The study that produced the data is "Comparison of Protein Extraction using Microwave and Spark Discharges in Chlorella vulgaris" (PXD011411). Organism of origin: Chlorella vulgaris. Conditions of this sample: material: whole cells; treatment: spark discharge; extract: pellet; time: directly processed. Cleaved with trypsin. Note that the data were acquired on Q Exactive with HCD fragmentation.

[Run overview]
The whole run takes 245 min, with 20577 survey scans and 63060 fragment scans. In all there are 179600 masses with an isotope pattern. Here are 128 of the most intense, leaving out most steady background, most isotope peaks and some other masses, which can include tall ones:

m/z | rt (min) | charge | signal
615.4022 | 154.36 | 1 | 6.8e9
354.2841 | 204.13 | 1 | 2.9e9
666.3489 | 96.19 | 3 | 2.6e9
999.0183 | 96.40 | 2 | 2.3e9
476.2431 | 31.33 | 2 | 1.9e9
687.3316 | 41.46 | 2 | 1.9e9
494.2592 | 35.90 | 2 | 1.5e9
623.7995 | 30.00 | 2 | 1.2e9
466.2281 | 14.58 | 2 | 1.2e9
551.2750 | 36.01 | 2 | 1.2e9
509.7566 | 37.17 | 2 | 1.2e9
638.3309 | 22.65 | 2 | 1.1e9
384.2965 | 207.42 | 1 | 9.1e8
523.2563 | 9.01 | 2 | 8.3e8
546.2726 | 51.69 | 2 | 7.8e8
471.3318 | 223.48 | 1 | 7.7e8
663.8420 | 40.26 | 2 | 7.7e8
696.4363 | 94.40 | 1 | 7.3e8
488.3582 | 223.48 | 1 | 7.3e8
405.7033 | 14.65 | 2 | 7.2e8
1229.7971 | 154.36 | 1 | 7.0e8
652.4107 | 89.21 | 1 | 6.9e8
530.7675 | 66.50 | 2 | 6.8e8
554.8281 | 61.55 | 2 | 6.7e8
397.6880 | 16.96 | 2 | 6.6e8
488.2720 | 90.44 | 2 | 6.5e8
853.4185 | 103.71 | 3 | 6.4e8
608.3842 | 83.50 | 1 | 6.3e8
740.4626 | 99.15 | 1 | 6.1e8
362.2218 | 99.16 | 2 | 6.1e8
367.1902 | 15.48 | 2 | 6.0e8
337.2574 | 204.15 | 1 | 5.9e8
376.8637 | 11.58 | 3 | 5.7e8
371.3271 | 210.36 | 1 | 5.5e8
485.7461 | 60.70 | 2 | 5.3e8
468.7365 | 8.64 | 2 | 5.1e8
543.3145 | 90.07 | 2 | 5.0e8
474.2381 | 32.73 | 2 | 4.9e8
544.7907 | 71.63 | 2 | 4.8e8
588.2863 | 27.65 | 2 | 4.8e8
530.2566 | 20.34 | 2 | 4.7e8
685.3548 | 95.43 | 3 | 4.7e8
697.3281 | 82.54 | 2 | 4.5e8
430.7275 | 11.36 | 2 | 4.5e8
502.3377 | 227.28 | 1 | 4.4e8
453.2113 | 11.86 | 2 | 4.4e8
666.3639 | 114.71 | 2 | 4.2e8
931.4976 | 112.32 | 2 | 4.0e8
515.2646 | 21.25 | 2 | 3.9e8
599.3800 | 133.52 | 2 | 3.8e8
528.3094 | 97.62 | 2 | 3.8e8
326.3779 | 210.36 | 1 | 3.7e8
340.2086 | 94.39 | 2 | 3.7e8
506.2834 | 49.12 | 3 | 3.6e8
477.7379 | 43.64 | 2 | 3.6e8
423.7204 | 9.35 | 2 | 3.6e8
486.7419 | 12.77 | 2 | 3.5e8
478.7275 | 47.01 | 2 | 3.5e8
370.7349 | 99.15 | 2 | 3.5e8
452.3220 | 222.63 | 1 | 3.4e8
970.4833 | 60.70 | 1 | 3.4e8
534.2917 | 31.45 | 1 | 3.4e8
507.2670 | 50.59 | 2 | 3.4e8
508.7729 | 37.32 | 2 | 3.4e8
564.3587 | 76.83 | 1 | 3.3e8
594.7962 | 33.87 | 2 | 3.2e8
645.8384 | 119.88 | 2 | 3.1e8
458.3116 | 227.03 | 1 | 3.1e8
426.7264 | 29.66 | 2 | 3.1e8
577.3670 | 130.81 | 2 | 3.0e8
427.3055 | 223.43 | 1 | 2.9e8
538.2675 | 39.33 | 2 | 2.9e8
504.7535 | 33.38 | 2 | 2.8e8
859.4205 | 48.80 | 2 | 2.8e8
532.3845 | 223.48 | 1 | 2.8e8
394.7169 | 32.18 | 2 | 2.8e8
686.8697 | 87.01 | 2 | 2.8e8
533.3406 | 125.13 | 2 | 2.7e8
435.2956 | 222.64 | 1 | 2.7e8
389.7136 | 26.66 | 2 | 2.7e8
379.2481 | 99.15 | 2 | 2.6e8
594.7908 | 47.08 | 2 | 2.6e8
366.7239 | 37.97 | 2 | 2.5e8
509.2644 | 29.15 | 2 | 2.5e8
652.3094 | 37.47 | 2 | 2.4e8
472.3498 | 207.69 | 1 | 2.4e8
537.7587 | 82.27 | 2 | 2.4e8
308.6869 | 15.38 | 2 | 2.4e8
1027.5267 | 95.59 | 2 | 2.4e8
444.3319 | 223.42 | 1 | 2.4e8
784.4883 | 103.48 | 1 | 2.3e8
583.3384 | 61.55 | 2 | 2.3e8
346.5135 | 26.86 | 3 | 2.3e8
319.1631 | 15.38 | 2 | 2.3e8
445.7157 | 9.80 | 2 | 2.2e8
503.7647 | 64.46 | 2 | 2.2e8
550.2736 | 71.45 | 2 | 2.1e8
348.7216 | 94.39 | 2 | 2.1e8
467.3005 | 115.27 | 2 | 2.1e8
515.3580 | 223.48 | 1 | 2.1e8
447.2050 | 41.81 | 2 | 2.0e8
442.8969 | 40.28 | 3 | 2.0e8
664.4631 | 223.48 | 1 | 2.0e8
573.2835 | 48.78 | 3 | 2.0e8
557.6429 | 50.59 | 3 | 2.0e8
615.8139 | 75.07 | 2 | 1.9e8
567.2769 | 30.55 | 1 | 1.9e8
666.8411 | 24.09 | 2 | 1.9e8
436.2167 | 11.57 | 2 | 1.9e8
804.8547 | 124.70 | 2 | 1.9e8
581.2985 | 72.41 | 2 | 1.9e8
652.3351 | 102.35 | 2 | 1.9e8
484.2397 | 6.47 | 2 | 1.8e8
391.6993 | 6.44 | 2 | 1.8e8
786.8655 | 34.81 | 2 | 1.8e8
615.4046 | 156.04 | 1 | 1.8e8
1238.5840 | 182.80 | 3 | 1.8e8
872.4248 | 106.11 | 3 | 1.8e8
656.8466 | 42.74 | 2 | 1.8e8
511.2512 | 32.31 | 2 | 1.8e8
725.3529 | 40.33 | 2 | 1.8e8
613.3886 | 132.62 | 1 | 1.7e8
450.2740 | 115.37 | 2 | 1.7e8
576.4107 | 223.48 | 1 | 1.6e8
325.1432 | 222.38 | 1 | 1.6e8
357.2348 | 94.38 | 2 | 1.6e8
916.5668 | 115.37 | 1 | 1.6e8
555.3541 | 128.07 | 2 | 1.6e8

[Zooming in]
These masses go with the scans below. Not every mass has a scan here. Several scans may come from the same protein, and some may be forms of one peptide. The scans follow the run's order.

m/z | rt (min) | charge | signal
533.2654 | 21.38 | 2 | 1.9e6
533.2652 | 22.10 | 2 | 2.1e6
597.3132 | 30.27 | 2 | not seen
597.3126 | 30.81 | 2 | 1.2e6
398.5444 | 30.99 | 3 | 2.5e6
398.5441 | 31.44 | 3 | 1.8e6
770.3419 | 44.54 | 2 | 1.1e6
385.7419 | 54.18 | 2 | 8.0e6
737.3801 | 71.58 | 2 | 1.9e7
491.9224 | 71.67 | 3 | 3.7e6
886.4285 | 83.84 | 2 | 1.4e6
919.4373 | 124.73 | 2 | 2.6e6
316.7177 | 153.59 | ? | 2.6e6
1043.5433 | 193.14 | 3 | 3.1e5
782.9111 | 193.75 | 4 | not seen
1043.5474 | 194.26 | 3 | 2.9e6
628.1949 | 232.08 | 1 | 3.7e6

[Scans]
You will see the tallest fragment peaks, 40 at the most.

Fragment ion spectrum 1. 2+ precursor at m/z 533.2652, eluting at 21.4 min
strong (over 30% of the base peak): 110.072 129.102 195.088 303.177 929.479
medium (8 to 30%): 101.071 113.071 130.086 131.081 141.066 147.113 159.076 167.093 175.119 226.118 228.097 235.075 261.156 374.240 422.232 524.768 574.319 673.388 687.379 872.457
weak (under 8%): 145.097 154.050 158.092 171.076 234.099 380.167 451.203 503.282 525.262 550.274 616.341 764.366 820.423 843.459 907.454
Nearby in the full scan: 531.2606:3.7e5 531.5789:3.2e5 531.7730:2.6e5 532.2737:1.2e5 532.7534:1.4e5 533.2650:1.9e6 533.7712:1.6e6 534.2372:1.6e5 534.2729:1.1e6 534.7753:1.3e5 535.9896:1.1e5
Fragment ions:
129.10	y1-H2O
130.09	y1-NH3
131.08	a2
141.07	b2-H2O
147.11	y1
159.08	b2
228.10	b3-H2O
261.16	y2
374.24	y3
503.28	y4
574.32	y5
673.39	y6
820.42	y7
843.46	y8-CH4SO
907.45	y8
ID: GTSM(ox)VAELNK (0.99)
From: Fructose-bisphosphate aldolase (D9Q98_002570, A0A9D4TTS5)
Further peaks fit a co-eluting peptide: HGGQAVVDGAR/2 at m/z 533.77, with y1 175.12, b2 195.09, y3 303.18, b4 380.17, b5 451.20, b6 550.27, y6 616.34, y7 687.38, b8 764.37, y9 872.46, y10 929.48

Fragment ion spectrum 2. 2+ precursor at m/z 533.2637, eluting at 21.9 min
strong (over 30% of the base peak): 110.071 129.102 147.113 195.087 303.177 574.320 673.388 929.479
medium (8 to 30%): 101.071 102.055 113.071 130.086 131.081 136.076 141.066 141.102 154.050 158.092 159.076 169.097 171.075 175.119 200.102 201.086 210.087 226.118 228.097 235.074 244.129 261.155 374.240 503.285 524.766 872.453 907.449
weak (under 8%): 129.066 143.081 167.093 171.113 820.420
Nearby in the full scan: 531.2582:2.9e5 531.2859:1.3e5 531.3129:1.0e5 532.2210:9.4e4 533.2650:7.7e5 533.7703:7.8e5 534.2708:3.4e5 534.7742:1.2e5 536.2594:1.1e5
The same precursor as scan 1. Recurring here: that scan's y1, y2, y3, y4, y5, y6, y7 and y8.
Fragment ions:
102.06	imm. E
129.10	y1-H2O
130.09	y1-NH3
131.08	a2
141.07	b2-H2O
147.11	y1
159.08	b2
228.10	b3-H2O
244.13	y2-NH3
261.16	y2
374.24	y3
503.29	y4
574.32	y5
673.39	y6
820.42	y7
907.45	y8
ID: GTSM(ox)VAELNK (0.99)
From: Fructose-bisphosphate aldolase (D9Q98_002570, A0A9D4TTS5)

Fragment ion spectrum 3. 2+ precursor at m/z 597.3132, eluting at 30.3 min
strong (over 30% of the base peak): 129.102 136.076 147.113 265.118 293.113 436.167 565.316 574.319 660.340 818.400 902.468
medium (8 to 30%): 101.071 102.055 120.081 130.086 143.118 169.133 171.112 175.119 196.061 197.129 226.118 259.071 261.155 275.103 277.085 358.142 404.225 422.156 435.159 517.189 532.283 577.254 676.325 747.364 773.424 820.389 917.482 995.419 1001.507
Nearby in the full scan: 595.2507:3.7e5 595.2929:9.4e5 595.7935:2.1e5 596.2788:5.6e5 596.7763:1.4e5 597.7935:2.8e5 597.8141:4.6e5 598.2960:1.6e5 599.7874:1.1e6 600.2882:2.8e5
Compared with scan 1, the neutral mass is about 128.10 Da heavier. Recurring here: that scan's y1, y2 and y5.
Fragment ions:
102.06	imm. E
129.10	y1-H2O
130.09	y1-NH3
147.11	y1
261.16	y2
565.32	precursor-CH4SO^2
574.32	y5
820.39	b8
ID: KGTSM(ox)VAELNK (0.90)
From: Fructose-bisphosphate aldolase (D9Q98_002570, A0A9D4TTS5)

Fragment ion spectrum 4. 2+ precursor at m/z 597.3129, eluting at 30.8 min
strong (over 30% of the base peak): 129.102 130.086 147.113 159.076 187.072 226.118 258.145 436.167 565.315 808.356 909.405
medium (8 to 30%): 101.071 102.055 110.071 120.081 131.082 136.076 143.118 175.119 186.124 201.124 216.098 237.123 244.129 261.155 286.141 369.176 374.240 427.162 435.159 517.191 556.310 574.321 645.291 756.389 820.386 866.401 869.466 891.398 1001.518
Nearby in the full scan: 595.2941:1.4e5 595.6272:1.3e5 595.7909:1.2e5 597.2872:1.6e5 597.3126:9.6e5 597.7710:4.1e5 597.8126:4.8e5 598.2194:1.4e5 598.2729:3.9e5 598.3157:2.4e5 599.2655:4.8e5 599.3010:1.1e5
Same precursor as scan 3. Recurring here: that scan's b8, y1, y2 and y5.
Fragment ions:
102.06	imm. E
129.10	y1-H2O
130.09	y1-NH3
147.11	y1
186.12	b2
244.13	y2-NH3
261.16	y2
374.24	y3
556.31	y5-H2O
565.32	precursor-CH4SO^2
574.32	y5
756.39	b8-CH4SO
820.39	b8
ID: KGTSM(ox)VAELNK (0.99)
From: Fructose-bisphosphate aldolase (D9Q98_002570, A0A9D4TTS5)

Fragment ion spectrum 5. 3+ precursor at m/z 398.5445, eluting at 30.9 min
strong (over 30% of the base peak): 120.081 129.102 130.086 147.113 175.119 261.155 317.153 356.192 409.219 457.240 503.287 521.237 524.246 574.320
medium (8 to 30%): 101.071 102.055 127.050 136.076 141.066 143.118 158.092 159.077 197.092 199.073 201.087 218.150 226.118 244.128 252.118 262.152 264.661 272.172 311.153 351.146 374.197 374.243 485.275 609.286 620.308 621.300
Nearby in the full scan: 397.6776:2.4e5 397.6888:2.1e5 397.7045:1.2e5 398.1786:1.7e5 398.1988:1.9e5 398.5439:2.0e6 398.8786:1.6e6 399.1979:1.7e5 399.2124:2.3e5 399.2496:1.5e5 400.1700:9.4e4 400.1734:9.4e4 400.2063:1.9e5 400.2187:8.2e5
The same neutral mass as scan 3, in a different charge state. The peaks in common include that scan's y1, y2 and y5.
Fragment ions:
102.06	imm. E
129.10	y1-H2O
130.09	y1-NH3
147.11	y1
244.13	y2-NH3
252.12	b5-H2O^2
261.16	y2
356.19	b4-H2O
374.20	b4
374.24	y3
457.24	b5-CH4SO
485.28	y4-H2O
503.29	y4
521.24	b5
574.32	y5
620.31	b6
ID: KGTSM(ox)VAELNK (0.99)
From: Fructose-bisphosphate aldolase (D9Q98_002570, A0A9D4TTS5)

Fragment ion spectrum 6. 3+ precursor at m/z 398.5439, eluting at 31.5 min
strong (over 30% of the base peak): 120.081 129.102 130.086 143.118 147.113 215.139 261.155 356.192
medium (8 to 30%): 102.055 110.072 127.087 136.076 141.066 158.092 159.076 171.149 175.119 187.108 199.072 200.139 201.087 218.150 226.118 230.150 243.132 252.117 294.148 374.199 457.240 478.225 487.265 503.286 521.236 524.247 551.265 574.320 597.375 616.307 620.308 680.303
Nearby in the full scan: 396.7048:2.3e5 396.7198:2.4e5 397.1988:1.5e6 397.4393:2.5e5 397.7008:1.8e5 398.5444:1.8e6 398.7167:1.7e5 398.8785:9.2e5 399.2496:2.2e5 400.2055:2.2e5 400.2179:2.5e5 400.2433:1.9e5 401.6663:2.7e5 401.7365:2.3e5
The same neutral mass as scan 4, at another charge. Shared peaks include that scan's y1, y2 and y5.
Fragment ions:
102.06	imm. E
129.10	y1-H2O
130.09	y1-NH3
147.11	y1
252.12	b5-H2O^2
261.16	y2
356.19	b4-H2O
374.20	b4
457.24	b5-CH4SO
503.29	y4
521.24	b5
574.32	y5
620.31	b6
ID: KGTSM(ox)VAELNK (0.99)
From: Fructose-bisphosphate aldolase (D9Q98_002570, A0A9D4TTS5)

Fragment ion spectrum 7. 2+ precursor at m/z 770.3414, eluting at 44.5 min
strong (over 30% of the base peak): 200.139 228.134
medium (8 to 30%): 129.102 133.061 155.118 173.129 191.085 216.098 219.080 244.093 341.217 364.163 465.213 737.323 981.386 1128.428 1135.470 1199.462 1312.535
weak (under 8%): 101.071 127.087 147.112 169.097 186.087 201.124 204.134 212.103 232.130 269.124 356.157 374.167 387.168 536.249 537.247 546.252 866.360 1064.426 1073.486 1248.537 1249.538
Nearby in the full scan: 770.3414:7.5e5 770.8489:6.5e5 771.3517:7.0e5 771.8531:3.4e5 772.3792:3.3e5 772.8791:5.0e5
Fragment ions:
129.10	y1-H2O
147.11	y1
186.09	int NA
191.09	int AM(ox)-CO
200.14	a2
204.13	y2
219.08	int AM(ox)
228.13	b2
341.22	b3
364.16	y3
374.17	int SNAT
465.21	y4
536.25	y5
737.32	y7
866.36	y8
981.39	y9
1064.43	y10-CH4SO
1128.43	y10
1135.47	y11-CH4SO
1199.46	y11
1312.54	y12
ID: (cam)-GILAM(ox)DESNATC(cam)GK (0.70)
From: Fructose-bisphosphate aldolase (D9Q98_002570, A0A9D4TTS5), if the peptide is right

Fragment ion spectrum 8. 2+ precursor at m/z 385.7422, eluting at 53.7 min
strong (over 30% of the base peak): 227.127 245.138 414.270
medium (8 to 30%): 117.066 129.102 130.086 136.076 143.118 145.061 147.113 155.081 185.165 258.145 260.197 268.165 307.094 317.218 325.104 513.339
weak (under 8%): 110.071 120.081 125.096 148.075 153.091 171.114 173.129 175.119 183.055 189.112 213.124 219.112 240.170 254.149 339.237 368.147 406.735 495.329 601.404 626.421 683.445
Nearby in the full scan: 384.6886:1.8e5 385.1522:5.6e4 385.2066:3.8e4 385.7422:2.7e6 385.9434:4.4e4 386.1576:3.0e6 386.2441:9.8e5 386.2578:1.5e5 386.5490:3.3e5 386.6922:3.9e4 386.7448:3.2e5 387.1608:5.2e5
Fragment ions:
117.07	a2
129.10	y1-H2O
130.09	y1-NH3
145.06	b2
147.11	y1
254.15	int VPG
258.15	b3
260.20	y2
268.17	int PGI
317.22	y3
414.27	y4
513.34	y5
626.42	y6
683.45	y7
ID: SGLVPGIK (0.99)
From: Fructose-bisphosphate aldolase (D9Q98_002570, A0A9D4TTS5)

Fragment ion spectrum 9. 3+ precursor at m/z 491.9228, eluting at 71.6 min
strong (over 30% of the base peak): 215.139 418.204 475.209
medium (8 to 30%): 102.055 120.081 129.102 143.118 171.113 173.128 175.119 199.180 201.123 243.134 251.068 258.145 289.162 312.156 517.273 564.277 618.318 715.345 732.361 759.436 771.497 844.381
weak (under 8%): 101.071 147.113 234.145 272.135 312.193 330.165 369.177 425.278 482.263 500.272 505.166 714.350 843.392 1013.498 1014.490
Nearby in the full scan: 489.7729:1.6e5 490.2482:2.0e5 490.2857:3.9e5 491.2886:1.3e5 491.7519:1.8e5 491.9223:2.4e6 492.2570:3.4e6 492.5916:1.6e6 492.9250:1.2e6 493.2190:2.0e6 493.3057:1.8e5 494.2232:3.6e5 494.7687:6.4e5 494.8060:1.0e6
Fragment ions:
102.06	imm. E
143.12	int IG-CO
171.11	int IG
173.13	int SI-CO
175.12	y1
201.12	int SI
215.14	a2
243.13	b2
258.15	int SIG
272.14	y2-NH3
289.16	y2
312.16	b3-H2O
330.17	b3
418.20	y3
482.26	b5-H2O
500.27	b5
517.27	y4
618.32	y5
714.35	y6-H2O
732.36	y6
843.39	y7-H2O
844.38	y7-NH3
1013.50	y9-H2O
1014.49	y9-NH3
ID: LESIGLENTVENR (0.99)
From: Fructose-bisphosphate aldolase (D9Q98_002570, A0A9D4TTS5)

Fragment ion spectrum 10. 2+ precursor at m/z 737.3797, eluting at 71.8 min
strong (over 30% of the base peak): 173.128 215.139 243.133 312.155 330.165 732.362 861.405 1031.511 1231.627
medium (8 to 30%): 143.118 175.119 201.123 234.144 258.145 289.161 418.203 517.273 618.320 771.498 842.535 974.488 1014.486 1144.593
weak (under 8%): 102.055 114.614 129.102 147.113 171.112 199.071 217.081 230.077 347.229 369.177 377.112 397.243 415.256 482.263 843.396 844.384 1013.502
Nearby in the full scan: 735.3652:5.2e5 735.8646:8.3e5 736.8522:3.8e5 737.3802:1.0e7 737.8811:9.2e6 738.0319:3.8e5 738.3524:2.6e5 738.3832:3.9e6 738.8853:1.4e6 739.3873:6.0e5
Same neutral mass as scan 9, in a different charge state and at about the same time. The peaks in common include that scan's b2, b3, y1, y2, y3, y4, y5 and y6.
Fragment ions:
102.06	imm. E
143.12	int IG-CO
171.11	int IG
173.13	int SI-CO
175.12	y1
199.07	int ES-H2O
201.12	int SI
215.14	a2
217.08	int ES
243.13	b2
258.15	int SIG
289.16	y2
312.16	b3-H2O
330.17	b3
418.20	y3
482.26	b5-H2O
517.27	y4
618.32	y5
732.36	y6
843.40	y7-H2O
844.38	y7-NH3
861.41	y7
974.49	y8
1013.50	y9-H2O
1014.49	y9-NH3
1031.51	y9
1144.59	y10
1231.63	y11
ID: LESIGLENTVENR (0.99)
From: Fructose-bisphosphate aldolase (D9Q98_002570, A0A9D4TTS5)
Further peaks fit a co-eluting peptide: DNM(ox)QQAPTLLISK/2 at m/z 737.88, with y1 147.11, b2 230.08, y2 234.14, y3 347.23, b3 377.11, y7 771.50, y8 842.54

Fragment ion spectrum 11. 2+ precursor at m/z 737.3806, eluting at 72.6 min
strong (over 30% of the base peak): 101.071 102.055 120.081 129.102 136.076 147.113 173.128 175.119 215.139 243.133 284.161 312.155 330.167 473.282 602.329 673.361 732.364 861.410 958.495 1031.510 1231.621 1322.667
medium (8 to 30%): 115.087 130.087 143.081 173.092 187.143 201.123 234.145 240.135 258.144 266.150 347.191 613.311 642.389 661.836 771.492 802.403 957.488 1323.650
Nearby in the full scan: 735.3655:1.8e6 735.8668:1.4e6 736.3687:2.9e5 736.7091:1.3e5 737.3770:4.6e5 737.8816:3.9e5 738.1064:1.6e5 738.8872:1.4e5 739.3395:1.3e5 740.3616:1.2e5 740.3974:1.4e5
Same neutral mass as scan 9, at another charge. Recurring here: scan 9's b2, b3, y1 and y6.
Fragment ions:
102.06	imm. E
175.12	y1
215.14	a2
240.14	int SIG-H2O
243.13	b2
258.14	int SIG
312.16	b3-H2O
330.17	b3
732.36	y6
861.41	y7
957.49	b9
1031.51	y9
1231.62	y11
ID: LESIGLENTVENR (0.99)
From: Fructose-bisphosphate aldolase (D9Q98_002570, A0A9D4TTS5)

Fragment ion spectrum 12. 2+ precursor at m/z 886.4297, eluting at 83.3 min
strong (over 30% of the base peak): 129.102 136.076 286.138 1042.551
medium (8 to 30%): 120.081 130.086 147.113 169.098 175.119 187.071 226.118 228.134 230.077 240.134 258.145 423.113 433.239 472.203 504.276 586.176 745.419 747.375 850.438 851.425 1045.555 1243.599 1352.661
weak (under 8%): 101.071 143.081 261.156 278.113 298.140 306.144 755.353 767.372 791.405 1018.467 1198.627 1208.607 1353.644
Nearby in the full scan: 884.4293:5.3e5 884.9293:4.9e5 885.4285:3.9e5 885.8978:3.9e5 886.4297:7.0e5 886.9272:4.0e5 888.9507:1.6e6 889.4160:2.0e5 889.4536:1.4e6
Fragment ions:
129.10	y1-H2O
130.09	y1-NH3
136.08	imm. Y
143.08	b2
147.11	y1
261.16	y2
306.14	b3
433.24	y4
504.28	y5
1045.56	y10
1208.61	y11
1352.66	y13
ID: AAYNGSYAEELVATANK (0.99)
From: Fructose-bisphosphate aldolase (D9Q98_002570, A0A9D4TTS5)

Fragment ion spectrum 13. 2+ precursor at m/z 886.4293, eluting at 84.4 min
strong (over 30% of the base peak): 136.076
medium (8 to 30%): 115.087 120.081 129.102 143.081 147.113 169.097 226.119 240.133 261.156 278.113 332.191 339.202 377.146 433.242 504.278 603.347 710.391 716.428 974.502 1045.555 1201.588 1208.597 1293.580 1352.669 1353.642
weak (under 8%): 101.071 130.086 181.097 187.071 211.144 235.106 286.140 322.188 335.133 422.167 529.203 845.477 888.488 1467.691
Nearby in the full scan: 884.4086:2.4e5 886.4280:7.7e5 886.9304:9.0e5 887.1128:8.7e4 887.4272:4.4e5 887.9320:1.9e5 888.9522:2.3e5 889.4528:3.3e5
Same precursor as scan 12. Recurring here: that scan's b2, y1, y2, y4, y5, y10 and y13.
Fragment ions:
115.09	a2
129.10	y1-H2O
130.09	y1-NH3
136.08	imm. Y
143.08	b2
147.11	y1
235.11	int AY
261.16	y2
278.11	int YN
332.19	y3
335.13	int YNG
422.17	int YNGS
433.24	y4
504.28	y5
603.35	y6
716.43	y7
845.48	y8
974.50	y9
1045.56	y10
1352.67	y13
ID: AAYNGSYAEELVATANK (0.99)
From: Fructose-bisphosphate aldolase (D9Q98_002570, A0A9D4TTS5)

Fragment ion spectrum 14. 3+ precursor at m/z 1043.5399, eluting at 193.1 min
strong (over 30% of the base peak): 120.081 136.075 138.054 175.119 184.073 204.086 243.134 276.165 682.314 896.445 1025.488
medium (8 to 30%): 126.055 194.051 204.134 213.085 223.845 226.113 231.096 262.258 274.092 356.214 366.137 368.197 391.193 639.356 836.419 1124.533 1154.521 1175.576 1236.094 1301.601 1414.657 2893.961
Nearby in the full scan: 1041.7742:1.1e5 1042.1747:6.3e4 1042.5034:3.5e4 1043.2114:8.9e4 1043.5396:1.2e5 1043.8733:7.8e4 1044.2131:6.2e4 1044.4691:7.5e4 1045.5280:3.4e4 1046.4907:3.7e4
Fragment ions:
120.08	imm. F
136.08	imm. Y
175.12	y1
213.09	int ET-H2O
231.10	int ET
243.13	b2
276.17	y2
356.21	b3
391.19	y3
682.31	y5
896.45	y7
1025.49	y8
1154.52	y9
1301.60	y10
ID: ELLVTTPGLGQ(deam)YISGAILFEETLYQDTR (0.50); else ELLVTTPGLGQYISGAILFEETLYQDTR at M+1 (0.40)
Deamidation and a 13C precursor both add about 1 Da.
From: Fructose-bisphosphate aldolase (D9Q98_002570, A0A9D4TTS5)

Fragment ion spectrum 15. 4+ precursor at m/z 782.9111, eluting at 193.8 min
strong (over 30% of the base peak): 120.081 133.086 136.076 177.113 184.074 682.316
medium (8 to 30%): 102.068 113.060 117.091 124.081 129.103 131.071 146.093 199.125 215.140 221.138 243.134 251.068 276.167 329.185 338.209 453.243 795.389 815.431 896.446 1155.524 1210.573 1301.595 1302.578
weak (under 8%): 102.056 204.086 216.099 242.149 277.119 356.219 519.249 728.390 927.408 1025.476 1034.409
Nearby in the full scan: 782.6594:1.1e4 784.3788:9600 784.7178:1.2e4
Fragment ions:
102.06	a1
120.08	imm. F
136.08	imm. Y
215.14	a2
216.10	int SGA
242.15	int GAI
243.13	b2
276.17	y2
277.12	int FE
338.21	b3-H2O
356.22	b3
453.24	int PGLGQ
519.25	y4
682.32	y5
795.39	y6
896.45	y7
1025.48	y8
1301.60	y10
ID: ELLVTTPGLGQYISGAILFEETLYQDTR at M+1 (0.90)
From: Fructose-bisphosphate aldolase (D9Q98_002570, A0A9D4TTS5)

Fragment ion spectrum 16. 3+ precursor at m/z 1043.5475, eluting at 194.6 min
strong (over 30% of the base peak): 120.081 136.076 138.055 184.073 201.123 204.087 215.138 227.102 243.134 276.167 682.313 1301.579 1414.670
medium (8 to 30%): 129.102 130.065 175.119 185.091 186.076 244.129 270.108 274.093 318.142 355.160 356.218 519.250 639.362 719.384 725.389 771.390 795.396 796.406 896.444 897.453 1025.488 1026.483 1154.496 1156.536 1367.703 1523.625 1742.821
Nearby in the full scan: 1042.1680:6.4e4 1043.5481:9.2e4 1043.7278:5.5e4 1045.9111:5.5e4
Fragment ions:
120.08	imm. F
136.08	imm. Y
175.12	y1
201.12	int VT
215.14	a2
243.13	b2
276.17	y2
356.22	b3
519.25	y4
639.36	b6-H2O
682.31	y5
795.40	y6
796.41	y6 iso1
896.44	y7
897.45	y7 iso1
1025.49	y8
1026.48	y8 iso1
1301.58	y10
1414.67	y11
ID: ELLVTTPGLGQYISGAILFEETLYQDTR at M+1 (0.90)
From: Fructose-bisphosphate aldolase (D9Q98_002570, A0A9D4TTS5)

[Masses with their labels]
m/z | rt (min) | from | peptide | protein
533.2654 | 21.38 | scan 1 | GTSM(ox)VAELNK | Fructose-bisphosphate aldolase (A0A9D4TTS5)
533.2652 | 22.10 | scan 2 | GTSM(ox)VAELNK | Fructose-bisphosphate aldolase (A0A9D4TTS5)
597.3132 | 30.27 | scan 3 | KGTSM(ox)VAELNK | Fructose-bisphosphate aldolase (A0A9D4TTS5)
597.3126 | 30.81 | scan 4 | KGTSM(ox)VAELNK | Fructose-bisphosphate aldolase (A0A9D4TTS5)
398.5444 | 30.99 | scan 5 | KGTSM(ox)VAELNK | Fructose-bisphosphate aldolase (A0A9D4TTS5)
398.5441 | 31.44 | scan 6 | KGTSM(ox)VAELNK | Fructose-bisphosphate aldolase (A0A9D4TTS5)
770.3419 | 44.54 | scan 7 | (cam)-GILAM(ox)DESNATC(cam)GK (uncertain) | Fructose-bisphosphate aldolase (A0A9D4TTS5), if the peptide is right
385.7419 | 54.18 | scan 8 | SGLVPGIK | Fructose-bisphosphate aldolase (A0A9D4TTS5)
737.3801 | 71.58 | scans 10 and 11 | LESIGLENTVENR | Fructose-bisphosphate aldolase (A0A9D4TTS5)
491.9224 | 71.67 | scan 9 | LESIGLENTVENR | Fructose-bisphosphate aldolase (A0A9D4TTS5)
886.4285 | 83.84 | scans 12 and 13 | AAYNGSYAEELVATANK | Fructose-bisphosphate aldolase (A0A9D4TTS5)
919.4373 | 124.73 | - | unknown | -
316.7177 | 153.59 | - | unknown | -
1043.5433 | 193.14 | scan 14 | ELLVTTPGLGQ(deam)YISGAILFEETLYQDTR (uncertain) | Fructose-bisphosphate aldolase (A0A9D4TTS5)
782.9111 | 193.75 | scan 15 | ELLVTTPGLGQYISGAILFEETLYQDTR at M+1 | Fructose-bisphosphate aldolase (A0A9D4TTS5)
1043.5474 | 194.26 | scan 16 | ELLVTTPGLGQYISGAILFEETLYQDTR at M+1 | Fructose-bisphosphate aldolase (A0A9D4TTS5)
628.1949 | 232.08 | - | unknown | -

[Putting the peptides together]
- Scans 1, 2, 3, 4, 5, 6, 8, 9, 10, 11, 12, 13, 14, 15 and 16: 6 peptides of Fructose-bisphosphate aldolase (D9Q98_002570, A0A9D4TTS5). These scans cover residues 25-41, 63-75 and 80-126 of its 378 residues. Scan 7 may belong here too.